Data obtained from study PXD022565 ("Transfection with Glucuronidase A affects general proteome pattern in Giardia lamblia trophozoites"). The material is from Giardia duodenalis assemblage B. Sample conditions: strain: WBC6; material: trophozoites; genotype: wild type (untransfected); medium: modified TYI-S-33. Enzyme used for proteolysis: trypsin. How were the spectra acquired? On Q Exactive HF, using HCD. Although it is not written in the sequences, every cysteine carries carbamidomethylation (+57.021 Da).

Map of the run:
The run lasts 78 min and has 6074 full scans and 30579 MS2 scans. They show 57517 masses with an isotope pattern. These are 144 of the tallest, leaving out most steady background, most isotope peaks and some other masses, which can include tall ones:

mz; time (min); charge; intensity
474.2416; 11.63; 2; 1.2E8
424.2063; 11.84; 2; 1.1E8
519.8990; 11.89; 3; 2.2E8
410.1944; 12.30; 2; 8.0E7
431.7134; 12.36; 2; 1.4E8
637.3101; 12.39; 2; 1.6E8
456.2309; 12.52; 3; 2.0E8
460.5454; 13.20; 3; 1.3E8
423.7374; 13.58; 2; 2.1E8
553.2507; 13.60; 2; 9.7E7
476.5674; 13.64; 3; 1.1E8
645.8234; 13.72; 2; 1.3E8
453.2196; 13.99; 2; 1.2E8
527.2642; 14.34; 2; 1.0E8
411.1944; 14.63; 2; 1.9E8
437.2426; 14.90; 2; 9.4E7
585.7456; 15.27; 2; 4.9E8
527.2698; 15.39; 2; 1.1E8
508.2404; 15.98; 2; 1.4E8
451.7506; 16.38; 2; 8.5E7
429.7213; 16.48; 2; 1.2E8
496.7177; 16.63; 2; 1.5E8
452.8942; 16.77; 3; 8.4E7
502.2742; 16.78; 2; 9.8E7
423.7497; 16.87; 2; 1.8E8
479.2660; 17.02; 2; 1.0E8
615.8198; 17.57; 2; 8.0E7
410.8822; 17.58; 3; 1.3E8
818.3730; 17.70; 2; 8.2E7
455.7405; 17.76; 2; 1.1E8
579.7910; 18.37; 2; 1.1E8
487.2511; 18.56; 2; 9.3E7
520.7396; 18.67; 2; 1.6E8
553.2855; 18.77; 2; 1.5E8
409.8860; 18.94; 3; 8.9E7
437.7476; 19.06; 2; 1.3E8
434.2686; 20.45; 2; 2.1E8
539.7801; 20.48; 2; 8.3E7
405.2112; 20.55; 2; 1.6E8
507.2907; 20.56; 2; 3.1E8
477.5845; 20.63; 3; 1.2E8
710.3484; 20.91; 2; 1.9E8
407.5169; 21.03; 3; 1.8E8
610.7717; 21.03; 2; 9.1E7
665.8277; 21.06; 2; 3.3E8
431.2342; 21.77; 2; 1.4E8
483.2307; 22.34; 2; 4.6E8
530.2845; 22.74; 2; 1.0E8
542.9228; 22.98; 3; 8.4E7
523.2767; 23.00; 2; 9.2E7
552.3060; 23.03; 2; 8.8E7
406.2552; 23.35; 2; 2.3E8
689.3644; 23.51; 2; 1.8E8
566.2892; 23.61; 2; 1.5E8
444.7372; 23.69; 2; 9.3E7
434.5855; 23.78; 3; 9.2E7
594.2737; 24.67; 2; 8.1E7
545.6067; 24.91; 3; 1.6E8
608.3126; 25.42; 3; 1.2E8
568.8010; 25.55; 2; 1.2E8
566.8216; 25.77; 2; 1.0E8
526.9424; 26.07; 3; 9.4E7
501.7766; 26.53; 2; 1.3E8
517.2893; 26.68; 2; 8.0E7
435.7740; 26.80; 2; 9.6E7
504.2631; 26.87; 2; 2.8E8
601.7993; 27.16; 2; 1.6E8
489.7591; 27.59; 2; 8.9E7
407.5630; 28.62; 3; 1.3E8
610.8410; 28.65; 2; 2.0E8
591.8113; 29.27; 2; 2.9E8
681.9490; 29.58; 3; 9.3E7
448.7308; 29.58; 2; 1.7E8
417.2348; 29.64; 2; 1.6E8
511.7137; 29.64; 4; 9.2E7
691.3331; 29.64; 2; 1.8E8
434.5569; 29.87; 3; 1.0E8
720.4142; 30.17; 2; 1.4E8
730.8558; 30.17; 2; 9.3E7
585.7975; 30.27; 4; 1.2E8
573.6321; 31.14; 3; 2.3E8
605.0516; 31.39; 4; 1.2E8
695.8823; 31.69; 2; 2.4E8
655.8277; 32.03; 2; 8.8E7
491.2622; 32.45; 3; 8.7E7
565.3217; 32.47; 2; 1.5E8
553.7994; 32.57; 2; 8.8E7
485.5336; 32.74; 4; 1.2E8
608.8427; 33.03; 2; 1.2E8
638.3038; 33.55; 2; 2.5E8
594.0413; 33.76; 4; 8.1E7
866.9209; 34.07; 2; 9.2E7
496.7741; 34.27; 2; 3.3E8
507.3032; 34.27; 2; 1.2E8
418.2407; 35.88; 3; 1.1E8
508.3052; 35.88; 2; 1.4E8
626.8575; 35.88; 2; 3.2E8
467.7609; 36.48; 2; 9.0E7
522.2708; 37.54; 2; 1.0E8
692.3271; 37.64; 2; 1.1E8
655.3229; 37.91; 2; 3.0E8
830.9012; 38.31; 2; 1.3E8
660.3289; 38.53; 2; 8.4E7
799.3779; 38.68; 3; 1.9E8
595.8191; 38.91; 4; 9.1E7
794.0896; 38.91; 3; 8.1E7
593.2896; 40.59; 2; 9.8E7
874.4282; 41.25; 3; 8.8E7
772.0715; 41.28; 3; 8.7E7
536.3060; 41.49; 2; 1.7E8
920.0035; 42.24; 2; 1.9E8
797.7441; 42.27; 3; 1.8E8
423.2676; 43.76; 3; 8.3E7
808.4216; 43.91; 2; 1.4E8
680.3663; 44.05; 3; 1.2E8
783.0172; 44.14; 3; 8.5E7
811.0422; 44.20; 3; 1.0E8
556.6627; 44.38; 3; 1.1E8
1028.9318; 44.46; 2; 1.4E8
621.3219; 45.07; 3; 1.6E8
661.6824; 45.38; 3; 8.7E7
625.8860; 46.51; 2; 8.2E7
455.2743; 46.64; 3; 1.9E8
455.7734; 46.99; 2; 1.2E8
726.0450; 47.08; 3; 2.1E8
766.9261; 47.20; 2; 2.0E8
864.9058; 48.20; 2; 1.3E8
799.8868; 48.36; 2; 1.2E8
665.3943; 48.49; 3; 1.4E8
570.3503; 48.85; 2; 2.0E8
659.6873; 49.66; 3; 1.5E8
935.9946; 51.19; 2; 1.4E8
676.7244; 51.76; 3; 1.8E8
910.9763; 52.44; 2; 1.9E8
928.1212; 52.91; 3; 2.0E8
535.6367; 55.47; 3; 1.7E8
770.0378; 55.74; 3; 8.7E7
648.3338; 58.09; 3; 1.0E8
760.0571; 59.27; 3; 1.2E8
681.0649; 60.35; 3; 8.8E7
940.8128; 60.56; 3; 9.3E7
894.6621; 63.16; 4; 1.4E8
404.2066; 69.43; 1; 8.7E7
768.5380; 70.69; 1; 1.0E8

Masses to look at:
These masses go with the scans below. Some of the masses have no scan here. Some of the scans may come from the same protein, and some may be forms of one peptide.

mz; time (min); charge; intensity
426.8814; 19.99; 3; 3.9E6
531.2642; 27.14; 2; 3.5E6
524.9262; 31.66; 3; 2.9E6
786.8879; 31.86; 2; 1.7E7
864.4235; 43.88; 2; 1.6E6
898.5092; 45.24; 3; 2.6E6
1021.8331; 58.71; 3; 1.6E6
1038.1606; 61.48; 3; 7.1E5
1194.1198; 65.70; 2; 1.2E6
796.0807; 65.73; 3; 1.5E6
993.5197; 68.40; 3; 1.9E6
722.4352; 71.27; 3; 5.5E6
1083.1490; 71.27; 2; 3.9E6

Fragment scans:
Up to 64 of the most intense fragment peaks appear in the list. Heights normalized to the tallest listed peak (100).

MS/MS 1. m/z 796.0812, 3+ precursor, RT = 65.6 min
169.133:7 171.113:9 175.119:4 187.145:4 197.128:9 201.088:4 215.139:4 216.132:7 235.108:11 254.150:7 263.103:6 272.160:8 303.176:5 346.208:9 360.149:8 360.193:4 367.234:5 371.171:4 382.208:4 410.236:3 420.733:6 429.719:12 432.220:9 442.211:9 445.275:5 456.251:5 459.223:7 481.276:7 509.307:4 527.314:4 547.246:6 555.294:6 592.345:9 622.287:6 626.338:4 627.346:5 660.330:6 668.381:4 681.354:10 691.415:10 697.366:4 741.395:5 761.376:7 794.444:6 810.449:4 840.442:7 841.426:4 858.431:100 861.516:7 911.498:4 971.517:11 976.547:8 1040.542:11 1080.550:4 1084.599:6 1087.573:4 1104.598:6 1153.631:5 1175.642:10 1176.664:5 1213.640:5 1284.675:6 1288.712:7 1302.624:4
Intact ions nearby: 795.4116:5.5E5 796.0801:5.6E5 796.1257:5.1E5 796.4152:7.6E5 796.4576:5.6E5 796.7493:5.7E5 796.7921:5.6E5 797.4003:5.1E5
Candidates, best first:
#1 DFPVYPGINVAELLPTLDEAGR [99%]
From: cyclin-dependent kinase (QR46_1334, A0A132NX73)
Annotated peaks: 858.431 y8, 429.719 y8 2+, 235.108 a2, 971.517 y9, 171.113 GI internal, 432.220 y4, 197.128 PV internal, 169.133 PV-CO internal, 481.276 PGINV internal, 459.223 b4, 761.376 y7, 263.103 b2, 1084.599 y10, 622.287 b5, 1284.675 y12, 660.330 y6, 547.246 y5, 1213.640 y11, 627.346 PVYPGI internal, 303.176 y3, 187.145 TL-CO internal, 201.088 AE internal, 360.193 PVY internal, 382.208 PGIN internal, 175.119 y1, 215.139 TL internal, 1302.624 b12

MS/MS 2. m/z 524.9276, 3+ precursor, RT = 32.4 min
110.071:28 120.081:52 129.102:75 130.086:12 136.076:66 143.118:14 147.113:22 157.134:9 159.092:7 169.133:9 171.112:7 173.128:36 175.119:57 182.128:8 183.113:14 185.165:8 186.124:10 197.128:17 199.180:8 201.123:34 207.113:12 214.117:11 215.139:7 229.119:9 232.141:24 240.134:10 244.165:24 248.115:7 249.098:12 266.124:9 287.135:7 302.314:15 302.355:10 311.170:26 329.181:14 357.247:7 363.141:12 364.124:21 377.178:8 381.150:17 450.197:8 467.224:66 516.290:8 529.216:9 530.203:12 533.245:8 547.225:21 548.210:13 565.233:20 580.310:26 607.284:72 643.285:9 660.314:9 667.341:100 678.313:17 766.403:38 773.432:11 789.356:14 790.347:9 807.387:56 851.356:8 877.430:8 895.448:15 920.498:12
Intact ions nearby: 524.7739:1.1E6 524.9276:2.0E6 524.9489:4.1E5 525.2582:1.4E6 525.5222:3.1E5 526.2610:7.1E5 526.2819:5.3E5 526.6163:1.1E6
Candidates, best first:
#1 QHDPSIEVSIYER [99%]
Annotated peaks: 667.341 y5, 136.076 Y immonium, 467.224 y3, 175.119 y1, 766.403 y6, 173.128 SI-CO internal, 201.123 SI internal, 110.071 H immonium, 580.310 y4, 547.225 b5-H2O, 364.124 b3-NH3, 565.233 b5, 381.150 b3, 678.313 b6, 895.448 y7, 789.356 b7-H2O, 183.113 SI-H2O internal, 548.210 b5-NH3, 249.098 b2-NH3, 363.141 b3-H2O, 660.314 b6-H2O, 229.119 EV internal, 790.347 b7-NH3, 266.124 b2, 877.430 y7-H2O, 450.197 y3-NH3, 287.135 y2-NH3, 248.115 b2-H2O

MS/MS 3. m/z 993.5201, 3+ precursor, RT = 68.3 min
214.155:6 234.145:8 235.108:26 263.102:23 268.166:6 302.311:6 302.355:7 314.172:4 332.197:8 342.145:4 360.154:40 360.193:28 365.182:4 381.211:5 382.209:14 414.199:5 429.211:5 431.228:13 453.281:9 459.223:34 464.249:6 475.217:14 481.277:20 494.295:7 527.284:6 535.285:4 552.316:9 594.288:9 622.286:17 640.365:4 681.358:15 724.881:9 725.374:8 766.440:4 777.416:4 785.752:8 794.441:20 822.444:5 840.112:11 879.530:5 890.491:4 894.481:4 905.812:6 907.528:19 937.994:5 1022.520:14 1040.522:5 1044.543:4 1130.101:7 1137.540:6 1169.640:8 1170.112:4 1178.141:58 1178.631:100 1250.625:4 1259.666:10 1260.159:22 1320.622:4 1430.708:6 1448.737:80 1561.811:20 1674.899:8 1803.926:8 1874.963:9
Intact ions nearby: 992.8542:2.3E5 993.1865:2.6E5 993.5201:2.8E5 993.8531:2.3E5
Candidates, best first:
#1 DFPVYPGINVAELLPTLDEAGRDLFSK selected as M+2 [95%]
From: cyclin-dependent kinase (QR46_1334, A0A132NX73)
Annotated peaks: 1448.737 y13, 1178.141 y22 2+, 360.154 b3, 459.223 b4, 360.193 PVY internal, 235.108 a2, 263.102 b2, 1260.159 y23 2+ iso1, 481.277 PGINV internal, 1561.811 y14, 622.286 b5, 382.209 PGIN internal, 1022.520 y9, 431.228 a4, 1259.666 y23 2+, 1874.963 y17, 594.288 a5, 552.316 PGINVA internal, 724.881 y13 2+, 1803.926 y16, 234.145 y2, 1674.899 y15, 494.295 y4, 1430.708 y13-H2O, 268.166 PGI internal, 1137.540 y10, 937.994 y17 2+, 414.199 NVAE internal, 381.211 y3, 822.444 y7, 1250.625 y11, 342.145 b3-H2O, 1044.543 y19 2+, 314.172 AEL internal

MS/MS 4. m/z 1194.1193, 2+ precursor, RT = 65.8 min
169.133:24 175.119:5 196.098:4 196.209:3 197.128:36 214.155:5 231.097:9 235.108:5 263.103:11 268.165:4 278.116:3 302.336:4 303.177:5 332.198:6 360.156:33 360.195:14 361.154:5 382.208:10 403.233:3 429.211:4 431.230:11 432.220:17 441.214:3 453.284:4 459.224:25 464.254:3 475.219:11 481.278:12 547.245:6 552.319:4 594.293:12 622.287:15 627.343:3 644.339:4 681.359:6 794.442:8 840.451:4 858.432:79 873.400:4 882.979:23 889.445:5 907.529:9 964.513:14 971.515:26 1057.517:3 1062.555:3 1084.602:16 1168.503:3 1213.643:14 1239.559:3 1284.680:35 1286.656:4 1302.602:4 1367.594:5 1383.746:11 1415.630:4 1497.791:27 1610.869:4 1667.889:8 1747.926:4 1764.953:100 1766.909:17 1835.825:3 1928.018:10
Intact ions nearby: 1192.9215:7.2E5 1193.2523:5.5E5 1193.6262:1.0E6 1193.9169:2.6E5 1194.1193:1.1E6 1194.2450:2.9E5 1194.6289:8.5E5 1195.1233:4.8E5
Candidates, best first:
#1 DFPVYPGINVAELLPTLDEAGR selected as M+1 [99%]
From: cyclin-dependent kinase (QR46_1334, A0A132NX73)
Annotated peaks: 1764.953 y17, 858.432 y8, 197.128 PV internal, 1284.680 y12, 360.156 b3, 1497.791 y14, 971.515 y9, 459.224 b4, 169.133 PV-CO internal, 882.979 y17 2+, 432.220 y4, 1084.602 y10, 622.287 b5, 964.513 y18 2+, 1213.643 y11, 481.278 PGINV internal, 594.293 a5, 263.103 b2, 431.230 a4, 1383.746 y13, 1928.018 y18, 382.208 PGIN internal, 1667.889 y16, 547.245 y5, 303.177 y3, 235.108 a2, 889.445 b8, 175.119 y1, 1747.926 y17-NH3, 268.165 PGI internal, 1610.869 y15, 441.214 b4-H2O

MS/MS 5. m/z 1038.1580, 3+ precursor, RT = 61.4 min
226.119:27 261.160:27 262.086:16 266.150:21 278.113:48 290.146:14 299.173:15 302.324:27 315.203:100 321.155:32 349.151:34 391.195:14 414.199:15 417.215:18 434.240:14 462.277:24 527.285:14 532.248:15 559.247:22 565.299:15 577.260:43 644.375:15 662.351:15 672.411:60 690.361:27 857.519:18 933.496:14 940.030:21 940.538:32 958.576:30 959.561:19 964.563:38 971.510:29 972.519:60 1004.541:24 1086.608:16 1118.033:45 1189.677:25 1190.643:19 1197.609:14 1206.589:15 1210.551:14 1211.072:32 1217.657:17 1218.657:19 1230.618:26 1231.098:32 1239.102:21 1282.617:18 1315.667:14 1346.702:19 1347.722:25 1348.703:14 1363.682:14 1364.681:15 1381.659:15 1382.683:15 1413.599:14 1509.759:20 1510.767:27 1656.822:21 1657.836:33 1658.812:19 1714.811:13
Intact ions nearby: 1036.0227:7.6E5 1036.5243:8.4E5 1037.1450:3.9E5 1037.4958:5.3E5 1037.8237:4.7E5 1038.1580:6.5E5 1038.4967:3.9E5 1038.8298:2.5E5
Candidates, best first:
#1 YGGALDIWSCGCIFYECVTGKPLFPAK selected as M+3 [99%]
From: cyclin-dependent kinase (QR46_1334, A0A132NX73)
Annotated peaks: 315.203 y3, 672.411 y6, 278.113 b3, 577.260 b6, 349.151 b4, 1657.836 y14 iso1, 321.155 a4, 958.576 y9, 1510.767 y13 iso1, 462.277 y4, 559.247 b6-H2O, 1656.822 y14, 1509.759 y13, 1346.702 y12, 1218.657 y11 iso1, 857.519 y8, 1217.657 y11, 299.173 GGAL internal, 1210.551 y20 2+

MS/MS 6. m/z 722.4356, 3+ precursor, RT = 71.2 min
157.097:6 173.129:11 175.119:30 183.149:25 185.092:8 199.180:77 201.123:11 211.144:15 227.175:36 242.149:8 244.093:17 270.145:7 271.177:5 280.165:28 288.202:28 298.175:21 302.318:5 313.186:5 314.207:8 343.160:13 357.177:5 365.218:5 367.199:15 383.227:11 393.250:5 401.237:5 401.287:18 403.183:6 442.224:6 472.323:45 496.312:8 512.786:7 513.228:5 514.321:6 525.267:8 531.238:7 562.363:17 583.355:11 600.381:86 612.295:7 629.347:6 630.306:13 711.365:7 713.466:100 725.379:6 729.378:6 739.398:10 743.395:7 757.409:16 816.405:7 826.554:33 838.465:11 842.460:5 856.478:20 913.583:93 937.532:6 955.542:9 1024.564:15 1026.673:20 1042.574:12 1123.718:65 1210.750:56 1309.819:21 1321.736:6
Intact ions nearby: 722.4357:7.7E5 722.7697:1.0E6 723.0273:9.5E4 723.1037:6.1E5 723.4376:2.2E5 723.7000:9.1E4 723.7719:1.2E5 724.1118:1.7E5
Candidates, best first:
#1 LISSIDQVVSPLSILQALLR [99%]
Annotated peaks: 713.466 y6, 913.583 y8, 600.381 y5, 199.180 a2, 1123.718 y10, 1210.750 y11, 472.323 y4, 227.175 b2, 826.554 y7, 175.119 y1, 280.165 SPL-H2O internal, 288.202 y2, 183.149 PL-CO internal, 298.175 SPL internal, 1309.819 y12, 1026.673 y9, 856.478 b8, 401.287 y3, 244.093 DQ internal, 562.363 y10 2+, 757.409 b7, 1024.564 b10-H2O, 211.144 PL internal, 343.160 DQV internal, 1042.574 b10, 201.123 IS internal, 838.465 b8-H2O, 173.129 IS-CO internal, 383.227 b4-H2O, 583.355 y5-NH3, 739.398 b7-H2O, 955.542 b9, 314.207 b3, 185.092 SP internal, 496.312 b5-H2O, 242.149 LQ internal, 403.183 SSID internal, 629.347 b6, 157.097 SP-CO internal, 1321.736 b13-H2O, 937.532 b9-H2O, 514.321 b5, 401.237 b4, 313.186 LQA internal, 357.177 IDQ internal, 271.177 y2-NH3

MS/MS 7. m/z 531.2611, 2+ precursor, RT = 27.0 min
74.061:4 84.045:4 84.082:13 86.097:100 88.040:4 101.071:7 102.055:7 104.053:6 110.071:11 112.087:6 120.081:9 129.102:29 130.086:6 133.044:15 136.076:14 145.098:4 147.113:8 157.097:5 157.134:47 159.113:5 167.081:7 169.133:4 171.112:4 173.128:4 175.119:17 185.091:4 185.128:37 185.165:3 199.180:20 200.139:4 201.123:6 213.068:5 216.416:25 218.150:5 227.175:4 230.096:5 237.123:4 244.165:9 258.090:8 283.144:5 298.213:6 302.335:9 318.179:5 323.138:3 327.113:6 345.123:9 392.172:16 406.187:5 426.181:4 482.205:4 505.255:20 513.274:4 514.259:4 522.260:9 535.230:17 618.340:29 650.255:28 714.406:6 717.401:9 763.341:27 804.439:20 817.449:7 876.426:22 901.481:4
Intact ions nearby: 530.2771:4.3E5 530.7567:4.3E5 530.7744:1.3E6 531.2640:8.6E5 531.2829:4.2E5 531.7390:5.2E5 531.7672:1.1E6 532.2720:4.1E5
Candidates, best first:
#1 CPSVLLGCR [90%]
From: cyclin-dependent kinase (QR46_1334, A0A132NX73)
Annotated peaks: 86.097 L/I immonium, 618.340 y5, 505.255 y4, 804.439 y7, 175.119 y1, 392.172 y3, 133.044 a1, 345.123 b3, 522.260 precursor-H2O 2+, 717.401 y6, 258.090 b2, 112.087 R-NH3 immonium, 327.113 b3-H2O, 230.096 a2, 426.181 b4-H2O
Apparently also in the isolation window: AIIIDECAR (2+), giving 185.128 b2, 298.213 b3, 406.187 y3, 535.230 y4, 650.255 y5, 763.341 y6, 876.426 y7

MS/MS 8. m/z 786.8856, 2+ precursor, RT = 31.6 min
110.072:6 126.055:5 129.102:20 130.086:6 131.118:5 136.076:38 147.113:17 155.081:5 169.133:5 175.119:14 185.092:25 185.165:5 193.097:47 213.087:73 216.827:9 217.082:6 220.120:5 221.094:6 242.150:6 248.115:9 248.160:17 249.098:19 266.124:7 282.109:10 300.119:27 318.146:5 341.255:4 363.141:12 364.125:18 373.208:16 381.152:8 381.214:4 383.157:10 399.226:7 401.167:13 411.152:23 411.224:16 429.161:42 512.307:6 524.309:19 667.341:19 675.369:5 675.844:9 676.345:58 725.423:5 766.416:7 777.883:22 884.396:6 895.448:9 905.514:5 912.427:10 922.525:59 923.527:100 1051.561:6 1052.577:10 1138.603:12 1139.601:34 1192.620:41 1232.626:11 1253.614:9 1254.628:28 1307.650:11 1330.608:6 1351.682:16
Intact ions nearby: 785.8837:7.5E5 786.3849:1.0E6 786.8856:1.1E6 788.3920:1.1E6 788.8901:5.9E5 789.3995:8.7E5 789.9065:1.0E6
The same neutral mass as scan 2, at another charge. Shared peaks include scan 2's b2, b3, y1, y5, y6 and y7.
Candidates, best first:
#1 QHDPSIEVSIYER [99%]
Annotated peaks: 1192.620 y10, 136.076 Y immonium, 300.119 DPS internal, 777.883 precursor-H2O 2+, 667.341 y5, 249.098 b2-NH3, 364.125 b3-NH3, 175.119 y1, 363.141 b3-H2O, 1307.650 y11, 282.109 DPS-H2O internal, 248.115 b2-H2O, 895.448 y7, 381.152 b3, 266.124 b2, 766.416 y6, 110.072 H immonium
Apparently also in the isolation window: GYPDSEPTTVLYTK (2+), giving 147.113 y1, 221.094 b2, 248.160 y2, 318.146 b3, 411.224 y3, 524.309 y4, 922.525 y8, 1051.561 y9, 1138.603 y10

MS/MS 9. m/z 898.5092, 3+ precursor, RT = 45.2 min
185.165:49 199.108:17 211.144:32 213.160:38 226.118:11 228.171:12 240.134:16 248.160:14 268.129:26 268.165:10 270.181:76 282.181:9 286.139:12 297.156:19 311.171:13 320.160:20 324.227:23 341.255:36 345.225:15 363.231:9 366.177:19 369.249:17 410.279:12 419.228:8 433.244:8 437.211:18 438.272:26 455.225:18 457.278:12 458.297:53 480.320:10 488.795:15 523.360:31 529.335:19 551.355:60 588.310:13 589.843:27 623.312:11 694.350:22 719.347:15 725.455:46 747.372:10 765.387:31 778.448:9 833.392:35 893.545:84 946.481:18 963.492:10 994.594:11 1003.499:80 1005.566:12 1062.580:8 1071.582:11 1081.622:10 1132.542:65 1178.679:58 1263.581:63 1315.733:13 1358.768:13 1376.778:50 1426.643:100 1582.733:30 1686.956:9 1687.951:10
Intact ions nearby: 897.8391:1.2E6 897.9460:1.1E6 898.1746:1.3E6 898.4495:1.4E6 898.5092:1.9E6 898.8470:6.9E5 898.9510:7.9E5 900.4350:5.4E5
Candidates, best first:
#1 GVAPLIPGAASAPAAAPTPSTPAPVAPITK selected as M+2 [90%]
Annotated peaks: 893.545 y9, 551.355 b6, 1178.679 y12, 458.297 y4, 1376.778 y14, 725.455 y7, 523.360 a6, 589.843 y12 2+, 438.272 b5, 268.129 TPS-H2O internal, 324.227 PLI internal, 297.156 PGAA internal, 529.335 y5, 455.225 PGAASA internal, 240.134 APA internal, 488.795 y10-H2O 2+, 248.160 y2, 1358.768 y14-H2O, 311.171 APAA internal, 1315.733 b16, 410.279 a5, 286.139 TPS internal, 1005.566 b12, 994.594 y10, 226.118 PGA internal, 1687.951 y18 iso1, 1081.622 y11, 268.165 VAP internal, 282.181 APL internal, 363.231 y7 2+, 1686.956 y18, 1062.580 y24-NH3 2+

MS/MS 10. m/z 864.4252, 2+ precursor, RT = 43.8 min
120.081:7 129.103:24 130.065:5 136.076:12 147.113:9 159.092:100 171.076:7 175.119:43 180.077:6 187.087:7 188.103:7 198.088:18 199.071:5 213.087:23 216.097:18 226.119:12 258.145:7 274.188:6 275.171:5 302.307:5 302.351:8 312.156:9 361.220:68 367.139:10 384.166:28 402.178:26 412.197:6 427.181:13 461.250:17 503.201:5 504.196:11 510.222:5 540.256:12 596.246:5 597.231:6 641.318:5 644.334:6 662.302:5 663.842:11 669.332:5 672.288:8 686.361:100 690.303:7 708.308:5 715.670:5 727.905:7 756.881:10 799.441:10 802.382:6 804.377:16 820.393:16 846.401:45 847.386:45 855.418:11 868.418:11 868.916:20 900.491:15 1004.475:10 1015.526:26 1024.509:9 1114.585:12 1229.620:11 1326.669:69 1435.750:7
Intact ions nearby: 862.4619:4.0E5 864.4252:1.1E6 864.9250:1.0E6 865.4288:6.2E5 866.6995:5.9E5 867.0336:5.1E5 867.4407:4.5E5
Candidates, best first:
#1 QSWPDVDTLPQWQK [99%]
From: cyclin-dependent kinase (QR46_1334, A0A132NX73)
Annotated peaks: 159.092 W immonium, 686.361 y5, 1326.669 y11, 384.166 b3-H2O, 1015.526 y8, 402.178 b3, 129.103 y1-H2O, 213.087 PD internal, 216.097 b2, 198.088 b2-H2O, 461.250 y3, 900.491 y7, 427.181 PDVD internal, 540.256 PQWQ internal, 226.119 PQ internal, 1114.585 y9, 663.842 y11 2+, 855.418 precursor-H2O 2+, 1229.620 y10, 799.441 y6, 756.881 y12 2+, 312.156 PDV internal, 147.113 y1, 258.145 y2-NH3, 188.103 a2, 412.197 PQW internal, 597.231 b5-NH3, 669.332 y5-NH3, 641.318 PDVDTL internal, 199.071 b2-NH3, 596.246 b5-H2O, 275.171 y2

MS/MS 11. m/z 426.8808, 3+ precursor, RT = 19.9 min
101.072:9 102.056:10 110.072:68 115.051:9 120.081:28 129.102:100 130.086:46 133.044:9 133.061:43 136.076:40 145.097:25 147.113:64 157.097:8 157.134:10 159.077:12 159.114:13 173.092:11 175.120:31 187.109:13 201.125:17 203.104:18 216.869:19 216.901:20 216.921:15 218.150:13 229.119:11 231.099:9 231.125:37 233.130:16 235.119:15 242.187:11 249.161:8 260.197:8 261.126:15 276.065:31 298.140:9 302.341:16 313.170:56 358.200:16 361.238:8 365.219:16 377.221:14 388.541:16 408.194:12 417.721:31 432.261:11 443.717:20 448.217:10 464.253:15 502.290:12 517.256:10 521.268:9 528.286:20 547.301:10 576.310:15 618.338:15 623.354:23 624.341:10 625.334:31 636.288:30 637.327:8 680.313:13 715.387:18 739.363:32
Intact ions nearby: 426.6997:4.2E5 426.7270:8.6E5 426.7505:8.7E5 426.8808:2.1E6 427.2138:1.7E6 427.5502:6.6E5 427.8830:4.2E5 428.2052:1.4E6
Candidates, best first:
#1 DCLKHPYFAK [99%]
From: cyclin-dependent kinase (QR46_1334, A0A132NX73)
Annotated peaks: 129.102 y1-H2O, 110.072 H immonium, 147.113 y1, 313.170 y5 2+, 130.086 y1-NH3, 136.076 Y immonium, 625.334 y5, 276.065 b2, 636.288 b5-H2O, 120.081 F immonium, 528.286 y4, 201.125 y2-NH3, 388.541 y9 3+, 365.219 y3, 218.150 y2, 408.194 PYF internal, 502.290 y8 2+, 133.044 C(cam) immonium

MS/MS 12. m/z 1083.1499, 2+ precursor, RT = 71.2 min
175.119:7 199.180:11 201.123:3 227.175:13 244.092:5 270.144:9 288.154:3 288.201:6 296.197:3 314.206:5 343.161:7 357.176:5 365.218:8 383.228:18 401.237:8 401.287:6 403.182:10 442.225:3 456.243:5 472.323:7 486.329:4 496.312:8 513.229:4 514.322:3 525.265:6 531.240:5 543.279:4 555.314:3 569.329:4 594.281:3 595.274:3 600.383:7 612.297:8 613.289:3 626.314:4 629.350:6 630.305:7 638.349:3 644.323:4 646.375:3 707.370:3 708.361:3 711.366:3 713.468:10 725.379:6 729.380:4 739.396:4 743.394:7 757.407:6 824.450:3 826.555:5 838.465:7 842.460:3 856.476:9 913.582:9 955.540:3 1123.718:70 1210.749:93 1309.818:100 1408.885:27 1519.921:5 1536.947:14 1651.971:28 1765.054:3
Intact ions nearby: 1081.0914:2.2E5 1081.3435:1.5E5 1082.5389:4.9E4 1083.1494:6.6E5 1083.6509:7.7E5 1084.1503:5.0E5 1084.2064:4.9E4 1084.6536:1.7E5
Same neutral mass as scan 6, in a different charge state and at about the same time. The peaks in common include that scan's y4, y5, y6, y7, y8, y10, y11 and y12.
Candidates, best first:
#1 LISSIDQVVSPLSILQALLR [99%]
Annotated peaks: 1309.818 y12, 1210.749 y11, 1123.718 y10, 1651.971 y15, 1408.885 y13, 383.228 b4-H2O, 1536.947 y14, 227.175 b2, 199.180 a2, 713.468 y6, 403.182 SSID internal, 913.582 y8, 270.144 ISS-H2O internal, 856.476 b8, 401.237 b4, 496.312 b5-H2O, 343.161 DQV internal, 600.383 y5, 472.323 y4, 175.119 y1, 838.465 b8-H2O, 288.201 y2, 757.407 b7, 629.350 b6, 401.287 y3, 244.092 DQ internal, 357.176 IDQ internal, 314.206 b3, 456.243 IDQV internal, 1519.921 y14-NH3, 826.555 y7, 739.396 b7-H2O, 486.329 a5, 201.123 IS internal, 288.154 ISS internal, 296.197 b3-H2O, 514.322 b5, 955.540 b9, 1765.054 y16

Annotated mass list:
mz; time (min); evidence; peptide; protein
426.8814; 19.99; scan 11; DCLKHPYFAK; cyclin-dependent kinase (A0A132NX73)
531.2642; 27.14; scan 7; CPSVLLGCR; cyclin-dependent kinase (A0A132NX73)
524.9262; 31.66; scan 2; QHDPSIEVSIYER; -
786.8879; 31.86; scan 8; QHDPSIEVSIYER; -
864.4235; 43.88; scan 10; QSWPDVDTLPQWQK; cyclin-dependent kinase (A0A132NX73)
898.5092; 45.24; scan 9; GVAPLIPGAASAPAAAPTPSTPAPVAPITK selected as M+2; -
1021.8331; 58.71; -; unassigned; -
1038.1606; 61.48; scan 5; YGGALDIWSCGCIFYECVTGKPLFPAK selected as M+3; cyclin-dependent kinase (A0A132NX73)
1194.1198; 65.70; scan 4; DFPVYPGINVAELLPTLDEAGR selected as M+1; cyclin-dependent kinase (A0A132NX73)
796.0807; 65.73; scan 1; DFPVYPGINVAELLPTLDEAGR; cyclin-dependent kinase (A0A132NX73)
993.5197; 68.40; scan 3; DFPVYPGINVAELLPTLDEAGRDLFSK selected as M+2; cyclin-dependent kinase (A0A132NX73)
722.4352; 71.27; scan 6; LISSIDQVVSPLSILQALLR; -
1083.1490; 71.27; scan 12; LISSIDQVVSPLSILQALLR; -

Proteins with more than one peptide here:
- Scans 1, 3, 4, 5, 7, 10 and 11: 6 peptides of cyclin-dependent kinase (QR46_1334, A0A132NX73). These scans cover residues 176-184, 186-212, 231-271 and 285-294 of its 294 residues.